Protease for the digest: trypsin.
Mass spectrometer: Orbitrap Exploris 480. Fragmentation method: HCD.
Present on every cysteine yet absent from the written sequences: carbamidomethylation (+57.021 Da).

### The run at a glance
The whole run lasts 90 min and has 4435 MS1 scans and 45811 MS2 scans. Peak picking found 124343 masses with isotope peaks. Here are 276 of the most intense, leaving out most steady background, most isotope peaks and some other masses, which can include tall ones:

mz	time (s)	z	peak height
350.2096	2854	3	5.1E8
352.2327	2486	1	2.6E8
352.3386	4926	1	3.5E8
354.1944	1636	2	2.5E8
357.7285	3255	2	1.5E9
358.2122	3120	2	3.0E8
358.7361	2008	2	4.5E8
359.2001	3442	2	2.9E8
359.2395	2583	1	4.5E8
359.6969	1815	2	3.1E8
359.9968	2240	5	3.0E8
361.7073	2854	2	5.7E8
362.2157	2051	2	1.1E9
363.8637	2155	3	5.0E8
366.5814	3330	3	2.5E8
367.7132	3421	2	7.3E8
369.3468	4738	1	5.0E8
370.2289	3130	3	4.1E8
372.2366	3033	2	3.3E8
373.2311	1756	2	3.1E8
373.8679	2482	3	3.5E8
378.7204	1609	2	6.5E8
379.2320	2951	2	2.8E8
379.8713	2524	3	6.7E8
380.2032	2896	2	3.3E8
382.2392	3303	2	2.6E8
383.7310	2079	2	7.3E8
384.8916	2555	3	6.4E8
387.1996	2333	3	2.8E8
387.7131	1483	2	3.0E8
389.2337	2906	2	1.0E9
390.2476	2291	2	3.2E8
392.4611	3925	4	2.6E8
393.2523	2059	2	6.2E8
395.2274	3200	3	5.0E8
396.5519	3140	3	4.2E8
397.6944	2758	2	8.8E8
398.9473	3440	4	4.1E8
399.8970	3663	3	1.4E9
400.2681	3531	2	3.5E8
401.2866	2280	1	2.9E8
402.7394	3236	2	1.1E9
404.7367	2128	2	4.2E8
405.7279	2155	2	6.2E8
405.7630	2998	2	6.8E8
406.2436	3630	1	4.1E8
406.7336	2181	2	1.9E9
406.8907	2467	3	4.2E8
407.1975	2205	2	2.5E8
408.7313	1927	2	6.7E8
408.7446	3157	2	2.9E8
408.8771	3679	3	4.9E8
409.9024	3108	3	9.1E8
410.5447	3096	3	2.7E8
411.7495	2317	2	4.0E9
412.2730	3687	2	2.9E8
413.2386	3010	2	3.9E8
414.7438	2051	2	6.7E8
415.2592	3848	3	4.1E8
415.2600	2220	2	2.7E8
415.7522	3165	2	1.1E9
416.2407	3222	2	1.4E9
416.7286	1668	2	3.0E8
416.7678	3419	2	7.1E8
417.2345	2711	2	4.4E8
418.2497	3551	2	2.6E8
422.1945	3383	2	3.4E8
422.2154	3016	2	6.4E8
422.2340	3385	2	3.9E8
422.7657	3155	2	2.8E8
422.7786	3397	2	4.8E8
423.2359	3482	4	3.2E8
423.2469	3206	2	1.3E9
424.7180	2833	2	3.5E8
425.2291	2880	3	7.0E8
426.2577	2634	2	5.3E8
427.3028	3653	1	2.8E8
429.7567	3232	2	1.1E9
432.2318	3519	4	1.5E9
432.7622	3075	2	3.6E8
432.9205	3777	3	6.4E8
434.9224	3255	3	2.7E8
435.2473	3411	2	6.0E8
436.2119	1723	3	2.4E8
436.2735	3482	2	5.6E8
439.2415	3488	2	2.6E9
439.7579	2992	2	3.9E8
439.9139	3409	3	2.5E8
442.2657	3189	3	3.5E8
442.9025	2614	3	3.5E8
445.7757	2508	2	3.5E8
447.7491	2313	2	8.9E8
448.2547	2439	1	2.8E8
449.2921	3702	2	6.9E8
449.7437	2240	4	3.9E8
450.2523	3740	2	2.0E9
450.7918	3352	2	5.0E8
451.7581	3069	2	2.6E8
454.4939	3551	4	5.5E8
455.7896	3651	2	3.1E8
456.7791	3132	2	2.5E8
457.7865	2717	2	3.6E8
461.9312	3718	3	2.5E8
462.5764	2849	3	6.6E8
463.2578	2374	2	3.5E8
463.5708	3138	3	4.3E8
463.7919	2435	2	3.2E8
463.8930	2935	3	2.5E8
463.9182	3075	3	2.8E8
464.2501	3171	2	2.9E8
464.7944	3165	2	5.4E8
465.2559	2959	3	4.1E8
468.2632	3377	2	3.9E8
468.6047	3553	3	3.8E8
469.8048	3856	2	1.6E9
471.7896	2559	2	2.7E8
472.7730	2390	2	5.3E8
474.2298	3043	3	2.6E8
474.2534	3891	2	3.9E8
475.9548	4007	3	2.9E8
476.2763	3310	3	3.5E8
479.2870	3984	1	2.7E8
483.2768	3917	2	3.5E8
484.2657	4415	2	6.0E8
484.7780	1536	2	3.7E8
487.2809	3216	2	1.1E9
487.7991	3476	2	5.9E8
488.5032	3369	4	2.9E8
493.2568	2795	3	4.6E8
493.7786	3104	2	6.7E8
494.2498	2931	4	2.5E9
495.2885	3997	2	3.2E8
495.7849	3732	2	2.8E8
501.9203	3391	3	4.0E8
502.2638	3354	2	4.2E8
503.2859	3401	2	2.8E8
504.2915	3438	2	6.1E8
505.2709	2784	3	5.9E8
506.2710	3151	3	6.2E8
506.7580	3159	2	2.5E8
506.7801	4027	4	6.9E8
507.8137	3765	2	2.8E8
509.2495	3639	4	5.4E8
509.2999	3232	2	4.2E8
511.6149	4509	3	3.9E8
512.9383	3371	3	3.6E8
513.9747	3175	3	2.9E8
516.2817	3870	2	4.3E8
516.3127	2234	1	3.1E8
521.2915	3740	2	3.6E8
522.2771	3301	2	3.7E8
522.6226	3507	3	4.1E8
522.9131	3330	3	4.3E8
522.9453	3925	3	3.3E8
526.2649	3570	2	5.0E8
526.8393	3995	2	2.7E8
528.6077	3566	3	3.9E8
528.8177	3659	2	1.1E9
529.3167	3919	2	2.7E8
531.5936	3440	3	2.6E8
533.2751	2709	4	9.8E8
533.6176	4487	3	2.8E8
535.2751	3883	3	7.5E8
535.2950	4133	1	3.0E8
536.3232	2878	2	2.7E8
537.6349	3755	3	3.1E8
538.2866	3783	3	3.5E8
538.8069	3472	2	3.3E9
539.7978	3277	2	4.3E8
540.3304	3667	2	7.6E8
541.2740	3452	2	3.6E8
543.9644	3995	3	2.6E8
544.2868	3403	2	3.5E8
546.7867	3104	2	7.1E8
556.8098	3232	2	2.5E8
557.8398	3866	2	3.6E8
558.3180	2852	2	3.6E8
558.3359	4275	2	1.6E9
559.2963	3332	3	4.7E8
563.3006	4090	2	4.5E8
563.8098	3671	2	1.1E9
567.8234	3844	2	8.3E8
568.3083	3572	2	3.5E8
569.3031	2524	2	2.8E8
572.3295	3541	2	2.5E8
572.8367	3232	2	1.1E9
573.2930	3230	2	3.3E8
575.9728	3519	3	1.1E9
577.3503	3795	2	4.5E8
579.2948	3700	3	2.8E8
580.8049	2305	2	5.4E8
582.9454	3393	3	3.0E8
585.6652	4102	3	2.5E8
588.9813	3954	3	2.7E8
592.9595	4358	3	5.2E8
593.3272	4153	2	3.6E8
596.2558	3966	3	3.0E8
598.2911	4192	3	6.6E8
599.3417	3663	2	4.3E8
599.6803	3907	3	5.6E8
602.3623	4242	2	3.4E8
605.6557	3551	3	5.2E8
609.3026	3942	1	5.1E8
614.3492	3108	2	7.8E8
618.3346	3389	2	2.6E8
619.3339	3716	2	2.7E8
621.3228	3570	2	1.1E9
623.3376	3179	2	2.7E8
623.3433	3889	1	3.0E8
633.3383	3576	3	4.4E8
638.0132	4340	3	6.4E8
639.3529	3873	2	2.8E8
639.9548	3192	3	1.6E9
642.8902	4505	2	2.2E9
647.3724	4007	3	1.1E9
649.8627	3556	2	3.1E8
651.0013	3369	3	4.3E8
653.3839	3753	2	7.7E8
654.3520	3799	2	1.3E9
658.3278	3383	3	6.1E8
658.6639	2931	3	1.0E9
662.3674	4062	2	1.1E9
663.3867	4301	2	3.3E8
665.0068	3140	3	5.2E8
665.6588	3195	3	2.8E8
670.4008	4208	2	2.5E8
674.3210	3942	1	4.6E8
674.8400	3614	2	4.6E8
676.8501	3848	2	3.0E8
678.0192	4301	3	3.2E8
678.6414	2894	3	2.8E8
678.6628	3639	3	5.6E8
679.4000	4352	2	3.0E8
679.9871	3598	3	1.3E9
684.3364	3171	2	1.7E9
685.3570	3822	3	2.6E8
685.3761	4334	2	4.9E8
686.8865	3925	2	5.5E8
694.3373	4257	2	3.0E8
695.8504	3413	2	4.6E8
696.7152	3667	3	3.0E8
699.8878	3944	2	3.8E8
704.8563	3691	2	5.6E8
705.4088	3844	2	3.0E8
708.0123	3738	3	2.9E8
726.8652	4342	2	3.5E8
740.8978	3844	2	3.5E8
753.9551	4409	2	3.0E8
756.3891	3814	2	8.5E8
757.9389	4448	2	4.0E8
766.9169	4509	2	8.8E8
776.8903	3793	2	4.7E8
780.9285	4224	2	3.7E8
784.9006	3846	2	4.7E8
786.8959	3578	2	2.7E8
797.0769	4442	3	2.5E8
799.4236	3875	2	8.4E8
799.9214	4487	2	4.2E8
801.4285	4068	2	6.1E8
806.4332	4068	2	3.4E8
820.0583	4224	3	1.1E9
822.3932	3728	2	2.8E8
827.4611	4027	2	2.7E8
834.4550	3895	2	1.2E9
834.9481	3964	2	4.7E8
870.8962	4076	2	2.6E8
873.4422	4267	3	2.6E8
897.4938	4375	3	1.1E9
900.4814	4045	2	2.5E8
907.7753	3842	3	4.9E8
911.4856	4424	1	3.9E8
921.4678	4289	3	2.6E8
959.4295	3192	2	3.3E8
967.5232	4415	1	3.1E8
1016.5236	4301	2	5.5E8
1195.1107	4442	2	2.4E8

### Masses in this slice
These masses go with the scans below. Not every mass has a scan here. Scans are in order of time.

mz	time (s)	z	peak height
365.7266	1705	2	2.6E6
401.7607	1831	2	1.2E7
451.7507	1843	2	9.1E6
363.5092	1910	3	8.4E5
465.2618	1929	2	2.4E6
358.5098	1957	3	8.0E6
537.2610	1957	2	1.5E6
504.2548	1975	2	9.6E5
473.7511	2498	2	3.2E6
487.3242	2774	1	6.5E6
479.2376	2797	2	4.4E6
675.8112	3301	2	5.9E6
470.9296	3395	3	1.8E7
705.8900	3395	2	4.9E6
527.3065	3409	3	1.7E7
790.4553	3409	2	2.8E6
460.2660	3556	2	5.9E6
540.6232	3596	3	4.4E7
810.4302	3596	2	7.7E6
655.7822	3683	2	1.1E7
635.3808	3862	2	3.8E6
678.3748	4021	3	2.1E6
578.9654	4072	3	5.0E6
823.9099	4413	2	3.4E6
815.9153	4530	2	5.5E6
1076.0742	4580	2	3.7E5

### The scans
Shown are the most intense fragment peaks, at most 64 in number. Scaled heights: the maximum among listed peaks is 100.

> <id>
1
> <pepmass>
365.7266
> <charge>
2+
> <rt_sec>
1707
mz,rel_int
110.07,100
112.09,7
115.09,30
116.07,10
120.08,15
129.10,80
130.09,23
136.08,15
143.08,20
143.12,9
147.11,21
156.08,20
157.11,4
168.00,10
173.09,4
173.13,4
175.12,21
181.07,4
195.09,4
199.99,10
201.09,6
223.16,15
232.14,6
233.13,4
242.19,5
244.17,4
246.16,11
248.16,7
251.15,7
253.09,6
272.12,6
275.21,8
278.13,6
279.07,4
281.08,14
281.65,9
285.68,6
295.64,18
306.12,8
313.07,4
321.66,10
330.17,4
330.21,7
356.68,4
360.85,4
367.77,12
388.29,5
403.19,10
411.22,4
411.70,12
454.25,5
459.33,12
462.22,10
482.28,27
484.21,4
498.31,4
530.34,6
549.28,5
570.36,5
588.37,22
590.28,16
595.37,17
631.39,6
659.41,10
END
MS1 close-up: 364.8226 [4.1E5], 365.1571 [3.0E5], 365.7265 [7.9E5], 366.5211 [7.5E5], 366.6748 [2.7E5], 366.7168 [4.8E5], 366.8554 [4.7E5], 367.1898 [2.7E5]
Interpretation: AAELAKK
Certainty: very likely, 95%
Lower-ranked matches: none close
Peak annotations: 115.09 [a2], 129.10 [y1-H2O], 130.09 [y1-NH3], 143.08 [b2], 147.11 [y1], 272.12 [b3], 275.21 [y2], 285.68 [y5-H2O^2+], 330.21 [y6^2+], 459.33 [y4], 570.36 [y5-H2O], 588.37 [y5], 659.41 [y6]

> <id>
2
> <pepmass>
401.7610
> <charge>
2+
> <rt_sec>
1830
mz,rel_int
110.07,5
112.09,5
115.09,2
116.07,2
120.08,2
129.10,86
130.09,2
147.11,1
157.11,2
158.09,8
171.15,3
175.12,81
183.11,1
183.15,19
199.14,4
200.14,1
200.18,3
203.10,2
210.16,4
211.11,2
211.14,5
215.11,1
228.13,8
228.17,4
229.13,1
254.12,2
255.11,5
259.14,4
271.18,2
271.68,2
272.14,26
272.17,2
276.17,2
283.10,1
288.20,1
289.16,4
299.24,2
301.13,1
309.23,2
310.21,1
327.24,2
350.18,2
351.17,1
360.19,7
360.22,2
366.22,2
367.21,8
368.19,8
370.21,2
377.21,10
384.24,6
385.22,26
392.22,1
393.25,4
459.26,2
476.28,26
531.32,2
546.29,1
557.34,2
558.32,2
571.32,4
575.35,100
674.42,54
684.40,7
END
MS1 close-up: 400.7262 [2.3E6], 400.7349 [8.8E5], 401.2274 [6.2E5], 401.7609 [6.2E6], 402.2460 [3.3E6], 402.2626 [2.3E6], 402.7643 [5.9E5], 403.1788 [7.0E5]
Interpretation: KVVVTTR
Certainty: near certain, 99%
Lower-ranked matches: none close
Peak annotations: 112.09 [Imm-R-NH3], 157.11 [y1-H2O], 158.09 [y1-NH3], 171.15 [internal-VV-CO], 175.12 [y1], 199.14 [internal-VV], 200.18 [a2], 203.10 [internal-TT], 210.16 [b2-H2O], 211.14 [b2-NH3], 228.17 [b2], 259.14 [y2-NH3], 276.17 [y2], 299.24 [a3], 309.23 [b3-H2O], 310.21 [b3-NH3], 327.24 [b3], 360.19 [y3-NH3], 377.21 [y3], 393.25 [precursor-NH3^2+], 459.26 [y4-NH3], 476.28 [y4], 557.34 [y5-H2O], 558.32 [y5-NH3], 575.35 [y5], 674.42 [y6]

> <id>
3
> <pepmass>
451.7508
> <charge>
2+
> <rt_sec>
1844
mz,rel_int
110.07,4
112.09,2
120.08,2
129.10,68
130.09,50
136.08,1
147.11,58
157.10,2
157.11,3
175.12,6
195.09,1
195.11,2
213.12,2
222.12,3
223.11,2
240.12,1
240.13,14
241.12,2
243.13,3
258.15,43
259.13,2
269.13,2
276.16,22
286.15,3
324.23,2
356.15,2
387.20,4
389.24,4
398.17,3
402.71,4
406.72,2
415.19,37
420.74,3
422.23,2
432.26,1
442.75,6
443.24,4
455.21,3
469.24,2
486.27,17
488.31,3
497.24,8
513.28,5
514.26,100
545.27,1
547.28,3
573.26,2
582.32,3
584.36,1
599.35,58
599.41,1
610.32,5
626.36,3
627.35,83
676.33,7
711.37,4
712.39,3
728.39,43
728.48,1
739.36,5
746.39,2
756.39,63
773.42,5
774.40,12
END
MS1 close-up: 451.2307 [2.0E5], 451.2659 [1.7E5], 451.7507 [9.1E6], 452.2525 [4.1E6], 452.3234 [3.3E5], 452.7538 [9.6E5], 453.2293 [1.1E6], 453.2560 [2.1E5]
Interpretation: REEVIEK
Certainty: near certain, 99%
Lower-ranked matches: none close
Peak annotations: 112.09 [Imm-R-NH3], 129.10 [y1-H2O], 130.09 [y1-NH3], 147.11 [y1], 243.13 [internal-IE], 258.15 [y2-H2O], 259.13 [y2-NH3], 269.13 [b2-NH3], 276.16 [y2], 286.15 [b2], 387.20 [a3], 389.24 [y3], 398.17 [b3-NH3], 415.19 [b3], 442.75 [precursor-H2O^2+], 443.24 [precursor-NH3^2+], 486.27 [a4], 488.31 [y4], 497.24 [b4-NH3], 514.26 [b4], 599.35 [a5], 610.32 [b5-NH3], 627.35 [b5], 728.39 [a6], 739.36 [b6-NH3], 746.39 [y6], 756.39 [b6]

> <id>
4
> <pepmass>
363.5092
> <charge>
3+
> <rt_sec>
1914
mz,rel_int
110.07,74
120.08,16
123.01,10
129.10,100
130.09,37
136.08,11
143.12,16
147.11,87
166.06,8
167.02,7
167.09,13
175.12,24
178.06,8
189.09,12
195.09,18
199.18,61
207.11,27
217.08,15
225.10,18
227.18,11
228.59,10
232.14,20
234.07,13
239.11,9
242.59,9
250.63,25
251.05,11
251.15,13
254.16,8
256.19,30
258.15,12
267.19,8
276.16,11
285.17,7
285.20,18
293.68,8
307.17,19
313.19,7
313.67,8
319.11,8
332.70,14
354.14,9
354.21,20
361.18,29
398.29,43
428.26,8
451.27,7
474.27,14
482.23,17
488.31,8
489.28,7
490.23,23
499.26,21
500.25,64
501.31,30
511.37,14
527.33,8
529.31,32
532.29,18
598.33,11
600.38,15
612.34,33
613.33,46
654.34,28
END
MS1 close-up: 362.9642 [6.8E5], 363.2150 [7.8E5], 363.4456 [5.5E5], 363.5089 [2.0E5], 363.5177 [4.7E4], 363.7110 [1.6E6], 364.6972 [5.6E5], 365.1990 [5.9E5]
Interpretation: no confident match

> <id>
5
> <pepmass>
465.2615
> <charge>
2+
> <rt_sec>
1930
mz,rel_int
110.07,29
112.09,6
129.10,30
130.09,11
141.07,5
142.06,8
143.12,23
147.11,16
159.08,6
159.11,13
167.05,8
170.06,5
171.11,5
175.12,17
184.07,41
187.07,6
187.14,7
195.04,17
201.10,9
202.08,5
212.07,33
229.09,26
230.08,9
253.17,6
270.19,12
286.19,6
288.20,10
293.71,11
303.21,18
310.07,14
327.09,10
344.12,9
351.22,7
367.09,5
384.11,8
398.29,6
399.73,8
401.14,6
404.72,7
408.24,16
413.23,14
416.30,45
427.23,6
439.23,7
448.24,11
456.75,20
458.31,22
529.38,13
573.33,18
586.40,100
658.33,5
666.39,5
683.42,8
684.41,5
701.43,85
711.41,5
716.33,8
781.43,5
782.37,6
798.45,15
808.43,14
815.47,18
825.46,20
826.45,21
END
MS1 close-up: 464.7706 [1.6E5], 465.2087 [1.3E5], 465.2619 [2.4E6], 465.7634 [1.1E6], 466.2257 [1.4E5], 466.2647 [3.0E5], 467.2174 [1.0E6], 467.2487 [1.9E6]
Interpretation: NNDGIIRK
Certainty: near certain, 99%
Lower-ranked matches: none close
Peak annotations: 112.09 [Imm-R-NH3], 129.10 [y1-H2O], 130.09 [y1-NH3], 143.12 [internal-GI-CO], 147.11 [y1], 171.11 [internal-GI], 201.10 [a2], 202.08 [internal-ND-CO], 212.07 [b2-NH3], 229.09 [b2], 230.08 [internal-ND], 270.19 [internal-IR], 286.19 [y2-NH3], 293.71 [y5^2+], 303.21 [y2], 327.09 [b3-NH3], 344.12 [b3], 351.22 [y6^2+], 384.11 [b4-NH3], 398.29 [y3-H2O], 399.73 [y7-NH3^2+], 401.14 [b4], 408.24 [y7^2+], 416.30 [y3], 456.75 [precursor-NH3^2+], 529.38 [y4], 586.40 [y5], 683.42 [y6-H2O], 684.41 [y6-NH3], 701.43 [y6], 798.45 [y7-NH3], 815.47 [y7]

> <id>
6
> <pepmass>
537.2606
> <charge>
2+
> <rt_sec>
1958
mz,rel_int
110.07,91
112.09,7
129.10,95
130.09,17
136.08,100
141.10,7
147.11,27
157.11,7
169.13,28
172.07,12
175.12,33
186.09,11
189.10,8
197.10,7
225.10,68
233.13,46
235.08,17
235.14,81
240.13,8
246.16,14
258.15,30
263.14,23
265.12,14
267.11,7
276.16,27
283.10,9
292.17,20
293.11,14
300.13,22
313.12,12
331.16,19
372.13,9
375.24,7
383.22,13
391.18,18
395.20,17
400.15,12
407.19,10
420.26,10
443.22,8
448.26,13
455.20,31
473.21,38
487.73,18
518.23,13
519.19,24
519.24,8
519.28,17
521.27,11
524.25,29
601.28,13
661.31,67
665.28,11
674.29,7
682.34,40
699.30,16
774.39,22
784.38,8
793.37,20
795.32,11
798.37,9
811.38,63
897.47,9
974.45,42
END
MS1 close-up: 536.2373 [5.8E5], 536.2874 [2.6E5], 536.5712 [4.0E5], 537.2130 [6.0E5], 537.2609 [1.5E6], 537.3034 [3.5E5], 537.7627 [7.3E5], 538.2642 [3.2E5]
Interpretation: GNQIHEYGR
Certainty: very likely, 95%
Lower-ranked matches: none close
Peak annotations: 110.07 [Imm-H], 112.09 [Imm-R-NH3], 136.08 [Imm-Y], 157.11 [y1-H2O], 172.07 [b2], 175.12 [y1], 283.10 [b3-NH3], 300.13 [b3], 331.16 [y5^2+], 395.20 [y3], 443.22 [y7-NH3^2+], 524.25 [y4], 661.31 [y5], 774.39 [y6]
Likely also present: VYEYKDEK, charge 2, m/z 537.26; its peaks: 147.11 [y1], 263.14 [b2], 276.16 [y2], 391.18 [y3], 519.28 [y4], 682.34 [y5], 798.37 [b6], 811.38 [y6], 974.45 [y7]

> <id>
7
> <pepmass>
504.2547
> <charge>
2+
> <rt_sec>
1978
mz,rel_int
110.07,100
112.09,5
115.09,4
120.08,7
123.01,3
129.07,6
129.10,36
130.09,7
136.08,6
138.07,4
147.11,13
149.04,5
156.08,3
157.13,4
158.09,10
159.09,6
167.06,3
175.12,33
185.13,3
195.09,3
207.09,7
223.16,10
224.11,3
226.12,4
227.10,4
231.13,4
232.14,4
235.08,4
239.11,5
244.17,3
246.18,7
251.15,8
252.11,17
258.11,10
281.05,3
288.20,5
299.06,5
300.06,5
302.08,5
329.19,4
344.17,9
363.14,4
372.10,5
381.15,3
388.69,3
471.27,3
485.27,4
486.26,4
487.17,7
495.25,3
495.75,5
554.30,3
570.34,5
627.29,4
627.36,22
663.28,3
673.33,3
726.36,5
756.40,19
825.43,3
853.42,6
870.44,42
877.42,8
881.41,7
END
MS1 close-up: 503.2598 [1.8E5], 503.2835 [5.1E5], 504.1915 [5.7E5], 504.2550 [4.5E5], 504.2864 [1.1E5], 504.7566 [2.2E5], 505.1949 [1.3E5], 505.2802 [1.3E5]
Interpretation: HNEGPQIGR
Certainty: near certain, 99%
Lower-ranked matches: none close
Peak annotations: 110.07 [Imm-H], 112.09 [Imm-R-NH3], 158.09 [y1-NH3], 175.12 [y1], 224.11 [a2], 226.12 [internal-PQ], 232.14 [y2], 235.08 [b2-NH3], 252.11 [b2], 363.14 [b3-H2O], 381.15 [b3], 388.69 [b7^2+], 495.25 [precursor-H2O^2+], 495.75 [precursor-NH3^2+], 570.34 [y5], 627.36 [y6], 663.28 [b6], 756.40 [y7], 853.42 [y8-NH3], 870.44 [y8]

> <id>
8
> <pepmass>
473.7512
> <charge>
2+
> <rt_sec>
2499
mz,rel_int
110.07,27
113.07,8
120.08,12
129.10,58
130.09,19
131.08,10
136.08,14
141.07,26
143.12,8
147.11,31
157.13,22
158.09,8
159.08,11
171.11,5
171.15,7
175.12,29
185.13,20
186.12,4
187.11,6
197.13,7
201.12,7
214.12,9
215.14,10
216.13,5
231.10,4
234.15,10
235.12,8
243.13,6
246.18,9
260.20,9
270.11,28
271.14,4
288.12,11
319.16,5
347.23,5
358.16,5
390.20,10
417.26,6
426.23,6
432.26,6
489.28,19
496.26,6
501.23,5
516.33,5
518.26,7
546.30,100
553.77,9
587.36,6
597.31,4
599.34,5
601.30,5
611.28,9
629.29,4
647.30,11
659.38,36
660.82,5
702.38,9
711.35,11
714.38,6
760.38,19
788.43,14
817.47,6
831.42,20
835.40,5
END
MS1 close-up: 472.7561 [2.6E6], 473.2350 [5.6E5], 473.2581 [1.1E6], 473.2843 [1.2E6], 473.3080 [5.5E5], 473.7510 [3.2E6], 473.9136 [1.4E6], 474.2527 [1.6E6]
Interpretation: GTELGGGSIR
Certainty: near certain, 99%
Lower-ranked matches: none close
Peak annotations: 131.08 [a2], 141.07 [b2-H2O], 158.09 [y1-NH3], 159.08 [b2], 175.12 [y1], 270.11 [b3-H2O], 288.12 [b3], 432.26 [y4], 489.28 [y5], 546.30 [y6], 659.38 [y7], 788.43 [y8]

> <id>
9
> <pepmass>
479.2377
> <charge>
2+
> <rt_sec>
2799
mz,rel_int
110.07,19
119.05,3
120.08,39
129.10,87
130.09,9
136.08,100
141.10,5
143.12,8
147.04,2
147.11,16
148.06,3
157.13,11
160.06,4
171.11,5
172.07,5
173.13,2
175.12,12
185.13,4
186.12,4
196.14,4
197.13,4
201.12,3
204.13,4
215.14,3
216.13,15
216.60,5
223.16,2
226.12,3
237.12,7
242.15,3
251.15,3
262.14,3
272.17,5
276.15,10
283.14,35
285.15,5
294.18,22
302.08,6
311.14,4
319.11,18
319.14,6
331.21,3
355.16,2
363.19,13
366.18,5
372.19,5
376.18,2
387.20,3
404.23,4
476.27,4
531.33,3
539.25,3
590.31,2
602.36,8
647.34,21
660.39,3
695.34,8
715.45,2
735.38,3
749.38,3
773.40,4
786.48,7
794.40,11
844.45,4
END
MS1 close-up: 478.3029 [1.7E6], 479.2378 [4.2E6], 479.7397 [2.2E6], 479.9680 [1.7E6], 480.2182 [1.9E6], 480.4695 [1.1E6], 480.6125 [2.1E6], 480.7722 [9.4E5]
Interpretation: YFGNISKE
Certainty: very likely, 95%
Lower-ranked matches: none close
Peak annotations: 120.08 [Imm-F], 136.08 [Imm-Y], 148.06 [y1], 276.15 [y2], 283.14 [a2], 285.15 [internal-GNI], 311.14 [b2], 319.14 [internal-FGN], 363.19 [y3], 372.19 [internal-GNIS], 476.27 [y4], 590.31 [y5], 647.34 [y6], 794.40 [y7]

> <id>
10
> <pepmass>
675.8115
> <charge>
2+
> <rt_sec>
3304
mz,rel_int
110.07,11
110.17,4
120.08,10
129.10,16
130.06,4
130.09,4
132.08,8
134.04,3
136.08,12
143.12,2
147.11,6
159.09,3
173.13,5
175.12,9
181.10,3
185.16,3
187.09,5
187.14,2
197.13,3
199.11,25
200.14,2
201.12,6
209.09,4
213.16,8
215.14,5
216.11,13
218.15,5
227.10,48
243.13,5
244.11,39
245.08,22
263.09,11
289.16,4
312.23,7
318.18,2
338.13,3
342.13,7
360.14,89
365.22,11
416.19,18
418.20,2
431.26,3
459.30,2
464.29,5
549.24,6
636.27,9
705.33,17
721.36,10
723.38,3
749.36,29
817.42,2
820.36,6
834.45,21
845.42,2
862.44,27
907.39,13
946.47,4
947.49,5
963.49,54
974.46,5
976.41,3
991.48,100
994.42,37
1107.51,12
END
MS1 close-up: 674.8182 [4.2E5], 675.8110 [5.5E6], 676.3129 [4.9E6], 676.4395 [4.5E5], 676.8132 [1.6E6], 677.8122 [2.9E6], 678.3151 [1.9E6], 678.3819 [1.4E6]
Interpretation: GWISSDGVMENR
Certainty: near certain, 99%
Lower-ranked matches: none close
Peak annotations: 159.09 [Imm-W], 175.12 [y1], 216.11 [a2], 244.11 [b2], 289.16 [y2], 418.20 [y3], 549.24 [y4], 705.33 [y6], 820.36 [y7], 907.39 [y8], 976.41 [y9-H2O], 994.42 [y9], 1107.51 [y10]
Likely also present: RSGDYGLLEPED, charge 2, m/z 675.81; its peaks: 134.04 [y1], 263.09 [y2], 360.14 [y3], 416.19 [b4], 636.27 [b6], 749.36 [b7], 862.44 [b8], 991.48 [b9]

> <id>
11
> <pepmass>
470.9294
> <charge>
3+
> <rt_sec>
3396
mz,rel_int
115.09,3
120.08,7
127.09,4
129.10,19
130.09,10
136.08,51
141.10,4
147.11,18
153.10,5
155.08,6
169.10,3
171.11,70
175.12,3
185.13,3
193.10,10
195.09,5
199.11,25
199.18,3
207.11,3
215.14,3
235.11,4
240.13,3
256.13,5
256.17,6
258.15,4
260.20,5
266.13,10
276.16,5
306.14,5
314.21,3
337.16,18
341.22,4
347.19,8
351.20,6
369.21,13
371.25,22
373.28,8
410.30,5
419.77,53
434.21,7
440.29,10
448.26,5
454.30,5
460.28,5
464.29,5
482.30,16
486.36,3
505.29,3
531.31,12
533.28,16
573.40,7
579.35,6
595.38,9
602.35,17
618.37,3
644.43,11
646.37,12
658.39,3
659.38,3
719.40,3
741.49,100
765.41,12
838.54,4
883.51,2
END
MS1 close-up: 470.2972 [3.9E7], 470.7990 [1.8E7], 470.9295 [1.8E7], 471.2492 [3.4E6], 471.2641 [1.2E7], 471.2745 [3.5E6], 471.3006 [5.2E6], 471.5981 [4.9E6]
Interpretation: GHAAPVLYAALAEK
Certainty: near certain, 99%
Lower-ranked matches: none close
Peak annotations: 129.10 [y1-H2O], 130.09 [y1-NH3], 136.08 [Imm-Y], 147.11 [y1], 195.09 [b2], 240.13 [internal-AAP], 256.17 [internal-AAL], 258.15 [y2-H2O], 266.13 [b3], 276.16 [y2], 306.14 [internal-YAA], 337.16 [b4], 347.19 [y3], 434.21 [b5], 460.28 [y4], 505.29 [a6], 531.31 [y5], 533.28 [b6], 602.35 [y6], 618.37 [a7], 646.37 [b7], 765.41 [y7]
Likely also present: TPPASILLK, charge 2, m/z 470.30; its peaks: 199.11 [b2], 260.20 [y2], 373.28 [y3], 486.36 [y4], 573.40 [y5], 644.43 [y6], 741.49 [y7], 838.54 [y8]

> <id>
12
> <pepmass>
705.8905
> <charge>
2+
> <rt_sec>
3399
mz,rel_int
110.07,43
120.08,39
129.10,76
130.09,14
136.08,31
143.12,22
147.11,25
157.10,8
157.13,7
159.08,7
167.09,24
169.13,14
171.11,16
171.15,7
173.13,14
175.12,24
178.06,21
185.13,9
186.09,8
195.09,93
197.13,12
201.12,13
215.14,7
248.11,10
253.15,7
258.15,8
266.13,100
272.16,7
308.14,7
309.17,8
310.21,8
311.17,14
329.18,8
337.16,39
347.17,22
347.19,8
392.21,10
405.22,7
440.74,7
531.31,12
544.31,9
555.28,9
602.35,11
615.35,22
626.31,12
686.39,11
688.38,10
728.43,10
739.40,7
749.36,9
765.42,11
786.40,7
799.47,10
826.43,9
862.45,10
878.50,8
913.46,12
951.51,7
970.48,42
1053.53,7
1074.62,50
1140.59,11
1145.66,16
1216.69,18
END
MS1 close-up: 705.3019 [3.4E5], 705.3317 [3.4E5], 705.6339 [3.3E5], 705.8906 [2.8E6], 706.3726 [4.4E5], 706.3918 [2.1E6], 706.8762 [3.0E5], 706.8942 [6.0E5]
Same neutral mass as scan 11, at another charge and at about the same time. The peaks in common include scan 11's b2, b3, b4, y1, y3, y5, y6 and y7.
Interpretation: GHAAPVLYAALAEK
Certainty: near certain, 99%
Lower-ranked matches: none close
Peak annotations: 110.07 [Imm-H], 129.10 [y1-H2O], 130.09 [y1-NH3], 136.08 [Imm-Y], 147.11 [y1], 157.13 [internal-AL-CO], 167.09 [a2], 169.13 [internal-PV-CO], 185.13 [internal-AL], 195.09 [b2], 197.13 [internal-PV], 248.11 [b3-H2O], 258.15 [y2-H2O], 266.13 [b3], 309.17 [a4], 310.21 [internal-PVL], 329.18 [y3-H2O], 337.16 [b4], 347.19 [y3], 405.22 [b8^2+], 440.74 [b9^2+], 531.31 [y5], 544.31 [internal-PVLYA], 602.35 [y6], 615.35 [internal-PVLYAA], 765.42 [y7], 878.50 [y8], 951.51 [b10], 1074.62 [y10], 1145.66 [y11], 1216.69 [y12]

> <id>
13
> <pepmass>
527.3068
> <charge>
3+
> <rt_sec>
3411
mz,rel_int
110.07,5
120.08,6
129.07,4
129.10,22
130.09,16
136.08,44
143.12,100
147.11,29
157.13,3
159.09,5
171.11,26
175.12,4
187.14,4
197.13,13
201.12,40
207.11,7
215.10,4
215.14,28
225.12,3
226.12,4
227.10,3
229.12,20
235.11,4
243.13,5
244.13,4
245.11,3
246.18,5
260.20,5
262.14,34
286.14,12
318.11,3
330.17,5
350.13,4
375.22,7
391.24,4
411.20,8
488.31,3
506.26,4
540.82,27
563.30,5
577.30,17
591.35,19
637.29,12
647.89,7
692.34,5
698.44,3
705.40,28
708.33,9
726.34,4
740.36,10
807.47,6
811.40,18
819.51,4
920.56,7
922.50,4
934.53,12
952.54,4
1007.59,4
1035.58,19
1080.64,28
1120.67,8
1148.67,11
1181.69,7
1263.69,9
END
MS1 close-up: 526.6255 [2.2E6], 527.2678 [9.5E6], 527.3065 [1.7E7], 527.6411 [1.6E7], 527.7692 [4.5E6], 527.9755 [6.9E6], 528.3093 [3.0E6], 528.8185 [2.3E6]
Interpretation: AVDITPERPILIDK
Certainty: near certain, 99%
Lower-ranked matches: none close
Peak annotations: 129.10 [y1-H2O], 130.09 [y1-NH3], 143.12 [a2], 147.11 [y1], 171.11 [b2], 187.14 [internal-IT-CO], 197.13 [internal-IT-H2O], 201.12 [internal-DI-CO], 215.10 [internal-VD], 215.14 [internal-IT], 227.10 [internal-PE], 229.12 [internal-DI], 244.13 [y2-H2O], 245.11 [y2-NH3], 262.14 [y2], 286.14 [b3], 330.17 [internal-DIT], 375.22 [y3], 488.31 [y4], 540.82 [y9^2+], 591.35 [y10^2+], 647.89 [y11^2+], 698.44 [y6], 705.40 [y12^2+], 1080.64 [y9], 1181.69 [y10]

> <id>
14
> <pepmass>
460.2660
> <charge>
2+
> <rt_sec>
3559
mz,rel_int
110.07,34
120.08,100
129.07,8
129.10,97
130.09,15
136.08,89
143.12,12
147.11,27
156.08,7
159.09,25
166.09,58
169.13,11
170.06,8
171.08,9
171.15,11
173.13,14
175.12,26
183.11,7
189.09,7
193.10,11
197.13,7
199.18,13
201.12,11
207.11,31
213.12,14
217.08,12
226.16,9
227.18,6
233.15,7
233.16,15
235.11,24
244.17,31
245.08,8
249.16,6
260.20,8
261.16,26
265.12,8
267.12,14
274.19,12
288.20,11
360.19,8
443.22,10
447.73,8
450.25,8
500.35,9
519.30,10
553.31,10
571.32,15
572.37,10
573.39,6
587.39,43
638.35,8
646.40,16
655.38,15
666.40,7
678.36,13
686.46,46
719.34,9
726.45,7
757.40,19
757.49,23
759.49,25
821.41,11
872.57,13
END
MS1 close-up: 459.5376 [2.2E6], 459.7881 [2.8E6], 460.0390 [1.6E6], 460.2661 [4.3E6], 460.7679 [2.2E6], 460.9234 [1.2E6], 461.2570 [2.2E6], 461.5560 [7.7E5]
Interpretation: KLLENGVF
Certainty: toss-up, 60%
Lower-ranked matches: none close
Peak annotations: 120.08 [Imm-F], 166.09 [y1], 638.35 [b6-NH3], 655.38 [b6], 678.36 [y6]

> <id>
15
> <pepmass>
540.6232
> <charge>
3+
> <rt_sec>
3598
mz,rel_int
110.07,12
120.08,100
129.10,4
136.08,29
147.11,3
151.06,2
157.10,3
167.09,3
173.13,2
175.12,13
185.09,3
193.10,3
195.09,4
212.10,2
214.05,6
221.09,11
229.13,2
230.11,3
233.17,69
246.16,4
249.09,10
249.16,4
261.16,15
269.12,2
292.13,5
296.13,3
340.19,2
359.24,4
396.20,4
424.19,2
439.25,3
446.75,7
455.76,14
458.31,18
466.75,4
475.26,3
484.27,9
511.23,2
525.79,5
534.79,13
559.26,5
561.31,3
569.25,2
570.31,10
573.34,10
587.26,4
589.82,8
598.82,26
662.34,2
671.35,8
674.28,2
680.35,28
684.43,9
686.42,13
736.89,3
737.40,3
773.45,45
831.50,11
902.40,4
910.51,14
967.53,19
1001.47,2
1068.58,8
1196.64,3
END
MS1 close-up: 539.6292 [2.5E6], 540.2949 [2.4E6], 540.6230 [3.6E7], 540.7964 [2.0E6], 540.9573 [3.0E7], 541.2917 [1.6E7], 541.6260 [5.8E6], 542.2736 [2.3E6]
Interpretation: FLYGATGHSLDVLAR
Certainty: near certain, 99%
Lower-ranked matches: none close
Peak annotations: 110.07 [Imm-H], 120.08 [Imm-F], 136.08 [Imm-Y], 167.09 [internal-GH-CO], 175.12 [y1], 193.10 [internal-YG-CO], 195.09 [internal-GH], 212.10 [internal-GAT-H2O], 221.09 [internal-YG], 229.13 [y2-NH3], 230.11 [internal-GAT], 233.17 [a2], 246.16 [y2], 261.16 [b2], 292.13 [internal-YGA], 296.13 [internal-TGH], 359.24 [y3], 446.75 [y8-H2O^2+], 455.76 [y8^2+], 458.31 [y4], 475.26 [y9-H2O^2+], 484.27 [y9^2+], 525.79 [y10-H2O^2+], 534.79 [y10^2+], 561.31 [y11-H2O^2+], 570.31 [y11^2+], 573.34 [y5], 589.82 [y12-H2O^2+], 598.82 [y12^2+], 671.35 [y13-H2O^2+], 680.35 [y13^2+], 686.42 [y6], 736.89 [y14^2+], 737.40 [y14^2+ 13C], 773.45 [y7], 910.51 [y8], 967.53 [y9], 1068.58 [y10], 1196.64 [y12]

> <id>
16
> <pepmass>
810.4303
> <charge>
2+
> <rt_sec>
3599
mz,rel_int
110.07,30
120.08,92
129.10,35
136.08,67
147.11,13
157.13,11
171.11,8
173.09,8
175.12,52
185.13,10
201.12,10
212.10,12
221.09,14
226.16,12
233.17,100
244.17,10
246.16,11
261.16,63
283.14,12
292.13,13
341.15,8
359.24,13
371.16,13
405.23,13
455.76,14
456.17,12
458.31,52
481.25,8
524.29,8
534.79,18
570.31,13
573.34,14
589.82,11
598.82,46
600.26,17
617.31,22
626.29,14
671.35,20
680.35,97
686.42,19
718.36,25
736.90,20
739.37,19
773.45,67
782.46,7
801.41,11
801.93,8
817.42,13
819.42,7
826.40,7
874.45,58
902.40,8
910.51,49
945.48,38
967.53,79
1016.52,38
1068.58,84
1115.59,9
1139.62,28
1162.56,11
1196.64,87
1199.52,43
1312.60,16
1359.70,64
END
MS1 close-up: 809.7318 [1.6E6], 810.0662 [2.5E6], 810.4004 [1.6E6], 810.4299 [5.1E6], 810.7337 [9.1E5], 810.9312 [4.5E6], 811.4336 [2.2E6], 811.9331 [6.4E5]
Same neutral mass as scan 15, in a different charge state and at about the same time. Recurring here: that scan's y9, y10, y10^2+, y11^2+, y12, y12^2+, y13^2+ and y14^2+.
Interpretation: FLYGATGHSLDVLAR
Certainty: near certain, 99%
Lower-ranked matches: none close
Peak annotations: 110.07 [Imm-H], 120.08 [Imm-F], 136.08 [Imm-Y], 157.13 [internal-LA-CO], 173.09 [internal-AT], 175.12 [y1], 185.13 [internal-LA], 201.12 [internal-SL], 221.09 [internal-YG], 233.17 [a2], 246.16 [y2], 261.16 [b2], 292.13 [internal-YGA], 359.24 [y3], 455.76 [y8^2+], 458.31 [y4], 481.25 [b4], 534.79 [y10^2+], 570.31 [y11^2+], 573.34 [y5], 589.82 [y12-H2O^2+], 598.82 [y12^2+], 671.35 [y13-H2O^2+], 680.35 [y13^2+], 686.42 [y6], 736.90 [y14^2+], 773.45 [y7], 910.51 [y8], 967.53 [y9], 1068.58 [y10], 1139.62 [y11], 1162.56 [b11], 1196.64 [y12], 1359.70 [y13]

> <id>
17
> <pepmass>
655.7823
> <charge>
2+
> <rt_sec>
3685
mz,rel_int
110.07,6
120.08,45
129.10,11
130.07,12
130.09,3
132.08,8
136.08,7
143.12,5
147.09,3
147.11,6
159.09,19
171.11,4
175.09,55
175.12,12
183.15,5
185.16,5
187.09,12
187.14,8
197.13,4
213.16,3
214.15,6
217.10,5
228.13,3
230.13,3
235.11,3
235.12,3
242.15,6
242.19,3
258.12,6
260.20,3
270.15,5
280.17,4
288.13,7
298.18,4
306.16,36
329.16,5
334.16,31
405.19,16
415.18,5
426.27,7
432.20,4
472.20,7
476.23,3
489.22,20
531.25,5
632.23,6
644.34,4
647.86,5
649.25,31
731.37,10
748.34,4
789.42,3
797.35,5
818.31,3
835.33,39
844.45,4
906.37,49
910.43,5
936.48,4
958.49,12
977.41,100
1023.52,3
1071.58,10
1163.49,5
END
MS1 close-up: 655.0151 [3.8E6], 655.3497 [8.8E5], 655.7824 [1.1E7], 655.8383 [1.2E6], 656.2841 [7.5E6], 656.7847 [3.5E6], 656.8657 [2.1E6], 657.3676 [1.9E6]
Interpretation: FWAAWCGPCR
Certainty: near certain, 99%
Lower-ranked matches: none close
Peak annotations: 120.08 [Imm-F], 159.09 [Imm-W], 175.12 [y1], 230.13 [internal-WA-CO], 258.12 [internal-WA], 306.16 [a2], 329.16 [internal-WAA], 334.16 [b2], 405.19 [b3], 415.18 [y3-NH3], 432.20 [y3], 472.20 [y4-NH3], 476.23 [b4], 489.22 [y4], 632.23 [y5-NH3], 649.25 [y5], 818.31 [y6-NH3], 835.33 [y6], 906.37 [y7], 977.41 [y8], 1163.49 [y9]

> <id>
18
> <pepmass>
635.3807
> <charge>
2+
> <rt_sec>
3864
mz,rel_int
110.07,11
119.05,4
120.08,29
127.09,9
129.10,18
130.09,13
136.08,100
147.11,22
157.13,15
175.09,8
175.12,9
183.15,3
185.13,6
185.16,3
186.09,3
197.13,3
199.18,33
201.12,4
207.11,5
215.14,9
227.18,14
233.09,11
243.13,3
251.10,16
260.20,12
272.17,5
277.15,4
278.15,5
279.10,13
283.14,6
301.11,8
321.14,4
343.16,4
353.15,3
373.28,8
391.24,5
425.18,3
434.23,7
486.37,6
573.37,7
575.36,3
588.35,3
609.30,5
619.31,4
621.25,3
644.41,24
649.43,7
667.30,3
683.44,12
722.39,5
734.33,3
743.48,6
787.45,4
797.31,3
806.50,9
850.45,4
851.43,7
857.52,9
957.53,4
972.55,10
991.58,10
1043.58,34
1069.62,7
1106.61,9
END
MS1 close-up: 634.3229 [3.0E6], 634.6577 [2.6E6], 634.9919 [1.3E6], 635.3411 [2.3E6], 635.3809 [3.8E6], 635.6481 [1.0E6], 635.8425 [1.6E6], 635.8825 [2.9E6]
Interpretation: LIADNVAATLIR
Certainty: near certain, 99%
Lower-ranked matches: none close
Peak annotations: 175.12 [y1], 199.18 [a2], 227.18 [b2], 301.11 [internal-ADN], 573.37 [y5], 644.41 [y6], 743.48 [y7], 857.52 [y8], 972.55 [y9], 1043.58 [y10]
Likely also present: AITAHDLEAEGAM[Oxidation]ALLMK, charge 3, m/z 634.32; its peaks: 147.11 [y1], 185.13 [b2], 278.15 [y2], 391.24 [y3], 575.36 [y5], 609.30 [b6], 850.45 [y8], 851.43 [b8]

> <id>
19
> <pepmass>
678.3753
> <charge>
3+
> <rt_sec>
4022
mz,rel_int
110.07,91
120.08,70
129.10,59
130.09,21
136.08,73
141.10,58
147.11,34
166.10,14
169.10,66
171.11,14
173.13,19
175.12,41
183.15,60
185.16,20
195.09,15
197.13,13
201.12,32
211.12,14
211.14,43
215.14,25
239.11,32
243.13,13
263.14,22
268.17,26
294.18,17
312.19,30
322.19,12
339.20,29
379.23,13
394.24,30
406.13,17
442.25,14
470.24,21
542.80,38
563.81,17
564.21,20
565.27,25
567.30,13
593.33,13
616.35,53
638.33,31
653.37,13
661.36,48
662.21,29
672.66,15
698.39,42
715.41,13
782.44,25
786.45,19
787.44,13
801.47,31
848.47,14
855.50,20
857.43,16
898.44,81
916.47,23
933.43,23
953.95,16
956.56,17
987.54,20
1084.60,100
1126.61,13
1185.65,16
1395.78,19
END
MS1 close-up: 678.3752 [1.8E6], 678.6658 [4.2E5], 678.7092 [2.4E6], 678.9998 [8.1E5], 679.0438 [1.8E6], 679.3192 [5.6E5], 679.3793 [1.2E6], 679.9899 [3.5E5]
Interpretation: APIGMPAPLTPWGKPAMGLK
Certainty: near certain, 99%
Lower-ranked matches: none close
Peak annotations: 129.10 [y1-H2O], 130.09 [y1-NH3], 141.10 [a2], 147.11 [y1], 169.10 [b2], 268.17 [internal-PIG], 294.18 [internal-PLT-H2O], 312.19 [internal-PLT], 339.20 [b4], 379.23 [internal-PAPL], 442.25 [a5], 470.24 [b5], 542.80 [y10^2+], 567.30 [b6], 593.33 [y11^2+], 616.35 [y6], 638.33 [b7], 698.39 [y13^2+], 782.44 [y15^2+], 801.47 [y8], 848.47 [b9], 987.54 [y9], 1084.60 [y10], 1185.65 [y11], 1395.78 [y13]

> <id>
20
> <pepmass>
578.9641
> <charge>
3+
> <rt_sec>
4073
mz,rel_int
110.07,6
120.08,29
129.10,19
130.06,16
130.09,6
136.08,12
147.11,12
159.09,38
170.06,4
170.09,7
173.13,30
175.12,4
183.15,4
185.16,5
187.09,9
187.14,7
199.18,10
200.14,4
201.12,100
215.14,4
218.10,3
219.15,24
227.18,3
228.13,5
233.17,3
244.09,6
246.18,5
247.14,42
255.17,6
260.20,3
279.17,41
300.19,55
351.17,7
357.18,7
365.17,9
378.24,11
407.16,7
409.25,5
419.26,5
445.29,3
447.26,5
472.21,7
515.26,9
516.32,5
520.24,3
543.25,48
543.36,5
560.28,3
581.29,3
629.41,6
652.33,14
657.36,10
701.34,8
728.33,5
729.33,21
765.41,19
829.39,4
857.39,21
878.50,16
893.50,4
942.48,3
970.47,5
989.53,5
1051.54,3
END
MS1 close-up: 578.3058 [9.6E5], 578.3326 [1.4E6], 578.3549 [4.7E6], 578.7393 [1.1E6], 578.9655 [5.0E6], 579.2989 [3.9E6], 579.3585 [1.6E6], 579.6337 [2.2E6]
Interpretation: DREAAWQLLNEYVK
Certainty: near certain, 99%
Lower-ranked matches: none close
Peak annotations: 129.10 [y1-H2O], 130.09 [y1-NH3], 136.08 [Imm-Y], 147.11 [y1], 159.09 [Imm-W], 246.18 [y2], 357.18 [internal-LNE], 365.17 [b6^2+], 407.16 [internal-NEY], 409.25 [y3], 472.21 [b4], 515.26 [a5], 520.24 [internal-LNEY], 543.25 [b5], 652.33 [y5], 701.34 [a6], 729.33 [b6], 765.41 [y6], 829.39 [a7], 857.39 [b7], 878.50 [y7], 942.48 [a8], 970.47 [b8], 989.53 [y8-NH3]

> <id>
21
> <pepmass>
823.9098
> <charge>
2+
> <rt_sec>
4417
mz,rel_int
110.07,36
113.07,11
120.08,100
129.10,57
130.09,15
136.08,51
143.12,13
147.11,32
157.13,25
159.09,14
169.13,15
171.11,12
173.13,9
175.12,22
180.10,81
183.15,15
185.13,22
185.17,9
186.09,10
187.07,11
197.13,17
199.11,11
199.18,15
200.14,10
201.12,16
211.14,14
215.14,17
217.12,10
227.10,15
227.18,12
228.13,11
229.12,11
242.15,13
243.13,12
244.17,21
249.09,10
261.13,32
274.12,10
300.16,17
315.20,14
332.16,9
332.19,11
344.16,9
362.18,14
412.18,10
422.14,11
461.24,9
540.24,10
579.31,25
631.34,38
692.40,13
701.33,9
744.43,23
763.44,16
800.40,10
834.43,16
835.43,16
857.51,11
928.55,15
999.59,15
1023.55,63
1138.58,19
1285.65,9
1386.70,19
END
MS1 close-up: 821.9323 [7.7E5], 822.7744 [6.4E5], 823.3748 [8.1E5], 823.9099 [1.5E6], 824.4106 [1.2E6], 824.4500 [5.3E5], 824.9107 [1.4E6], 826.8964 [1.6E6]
Interpretation: IM[Oxidation]TFDPYAIGDFLK
Certainty: near certain, 99%
Lower-ranked matches: none close
Peak annotations: 120.08 [Imm-F], 129.10 [y1-H2O], 130.09 [y1-NH3], 136.08 [Imm-Y], 147.11 [y1], 197.13 [b2-CH4SO], 242.15 [internal-AIG], 261.13 [b2], 332.16 [internal-PYA], 344.16 [b3-H2O], 362.18 [b3], 579.31 [y5], 692.40 [y6], 763.44 [y7], 1023.55 [y9], 1138.58 [y10], 1285.65 [y11], 1386.70 [y12]

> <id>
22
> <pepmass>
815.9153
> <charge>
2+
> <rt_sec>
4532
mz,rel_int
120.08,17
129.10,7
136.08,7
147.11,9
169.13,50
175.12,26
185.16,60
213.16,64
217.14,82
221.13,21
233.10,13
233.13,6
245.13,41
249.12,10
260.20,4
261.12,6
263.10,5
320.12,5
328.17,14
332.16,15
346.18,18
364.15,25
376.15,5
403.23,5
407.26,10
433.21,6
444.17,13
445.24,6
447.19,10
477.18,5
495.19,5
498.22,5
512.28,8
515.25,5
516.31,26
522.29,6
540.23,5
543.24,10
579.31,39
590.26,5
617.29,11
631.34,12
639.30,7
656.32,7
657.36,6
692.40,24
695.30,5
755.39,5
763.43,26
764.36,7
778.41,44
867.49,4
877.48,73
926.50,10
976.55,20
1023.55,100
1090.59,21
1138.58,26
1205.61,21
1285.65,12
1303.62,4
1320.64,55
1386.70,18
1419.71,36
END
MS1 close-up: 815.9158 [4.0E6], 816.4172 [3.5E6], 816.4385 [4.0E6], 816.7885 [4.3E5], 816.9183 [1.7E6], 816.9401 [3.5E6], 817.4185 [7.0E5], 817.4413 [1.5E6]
Relative to scan 21, this peptide measures about 15.99 Da lighter. Shared peaks include that scan's y1, y5, y6, y7, y9, y10, y11 and y12. Moved by the same mass: scan 21's b2 to 245.13, b3 to 346.18.
Interpretation: IMTFDPYAIGDFLK
Certainty: near certain, 99%
Lower-ranked matches: none close
Peak annotations: 120.08 [Imm-F], 129.10 [y1-H2O], 136.08 [Imm-Y], 147.11 [y1], 217.14 [a2], 245.13 [b2], 260.20 [y2], 320.12 [internal-GDF], 328.17 [b3-H2O], 332.16 [internal-PYA], 346.18 [b3], 364.15 [internal-TFD], 376.15 [internal-DPY], 407.26 [y3], 433.21 [internal-IGDF], 445.24 [internal-PYAI], 447.19 [internal-DPYA], 495.19 [internal-MTFD], 512.28 [y9^2+], 522.29 [y4], 579.31 [y5], 590.26 [b5-H2O], 617.29 [internal-PYAIGD], 692.40 [y6], 763.43 [y7], 926.50 [y8], 1023.55 [y9], 1138.58 [y10], 1285.65 [y11], 1386.70 [y12]
Likely also present: VLVDDNVVFDLLDR, charge 2, m/z 816.44; its peaks: 175.12 [y1], 213.16 [b2], 403.23 [y3], 516.31 [y4], 631.34 [y5], 656.32 [b6], 778.41 [y6], 877.48 [y7], 976.55 [y8], 1090.59 [y9], 1205.61 [y10], 1320.64 [y11], 1419.71 [y12]

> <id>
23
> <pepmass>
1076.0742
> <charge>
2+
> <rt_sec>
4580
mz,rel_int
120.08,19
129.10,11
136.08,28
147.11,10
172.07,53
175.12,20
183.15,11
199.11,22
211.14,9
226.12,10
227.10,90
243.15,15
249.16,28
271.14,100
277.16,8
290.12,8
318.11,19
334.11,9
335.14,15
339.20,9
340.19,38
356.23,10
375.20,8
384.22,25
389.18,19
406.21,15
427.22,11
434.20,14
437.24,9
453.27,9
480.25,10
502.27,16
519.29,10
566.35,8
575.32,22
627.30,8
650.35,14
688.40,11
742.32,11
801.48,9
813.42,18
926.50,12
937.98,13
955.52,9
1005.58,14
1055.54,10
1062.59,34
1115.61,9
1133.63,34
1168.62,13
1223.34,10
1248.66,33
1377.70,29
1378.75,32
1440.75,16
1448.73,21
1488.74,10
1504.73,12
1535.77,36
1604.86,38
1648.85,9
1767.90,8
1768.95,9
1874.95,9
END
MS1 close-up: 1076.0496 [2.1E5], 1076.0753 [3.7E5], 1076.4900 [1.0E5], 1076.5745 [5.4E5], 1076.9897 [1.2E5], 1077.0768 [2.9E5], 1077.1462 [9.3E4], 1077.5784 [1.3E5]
Interpretation: GNVIYPEPIIELYGIDAFK
Certainty: near certain, 99%
Lower-ranked matches: none close
Peak annotations: 120.08 [Imm-F], 129.10 [y1-H2O], 136.08 [Imm-Y], 147.11 [y1], 172.07 [b2], 243.15 [a3], 271.14 [b3], 277.16 [y2-NH3], 340.19 [internal-EPI], 356.23 [a4], 384.22 [b4], 437.24 [internal-PEPI], 453.27 [internal-EPII], 480.25 [y4], 566.35 [internal-PIIEL], 575.32 [y5-H2O], 650.35 [y6], 813.42 [y7], 926.50 [y8], 1055.54 [y9], 1168.62 [y10], 1378.75 [y12], 1604.86 [y14], 1767.90 [y15]

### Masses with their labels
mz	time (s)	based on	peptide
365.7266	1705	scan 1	AAELAKK
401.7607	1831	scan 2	KVVVTTR
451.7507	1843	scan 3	REEVIEK
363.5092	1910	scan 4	unknown
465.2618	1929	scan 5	NNDGIIRK
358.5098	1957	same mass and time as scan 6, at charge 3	GNQIHEYGR
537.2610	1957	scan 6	GNQIHEYGR
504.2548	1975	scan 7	HNEGPQIGR
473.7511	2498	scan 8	GTELGGGSIR
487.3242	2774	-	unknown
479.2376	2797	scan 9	YFGNISKE
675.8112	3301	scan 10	GWISSDGVMENR
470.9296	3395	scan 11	GHAAPVLYAALAEK
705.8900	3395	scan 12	GHAAPVLYAALAEK
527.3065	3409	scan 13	AVDITPERPILIDK
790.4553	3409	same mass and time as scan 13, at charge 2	AVDITPERPILIDK
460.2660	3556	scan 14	KLLENGVF (uncertain)
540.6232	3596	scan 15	FLYGATGHSLDVLAR
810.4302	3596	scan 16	FLYGATGHSLDVLAR
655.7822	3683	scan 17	FWAAWCGPCR
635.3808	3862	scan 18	LIADNVAATLIR
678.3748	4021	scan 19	APIGMPAPLTPWGKPAMGLK
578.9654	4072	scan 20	DREAAWQLLNEYVK
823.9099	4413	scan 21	IM[Oxidation]TFDPYAIGDFLK
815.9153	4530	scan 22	IMTFDPYAIGDFLK
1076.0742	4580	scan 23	GNVIYPEPIIELYGIDAFK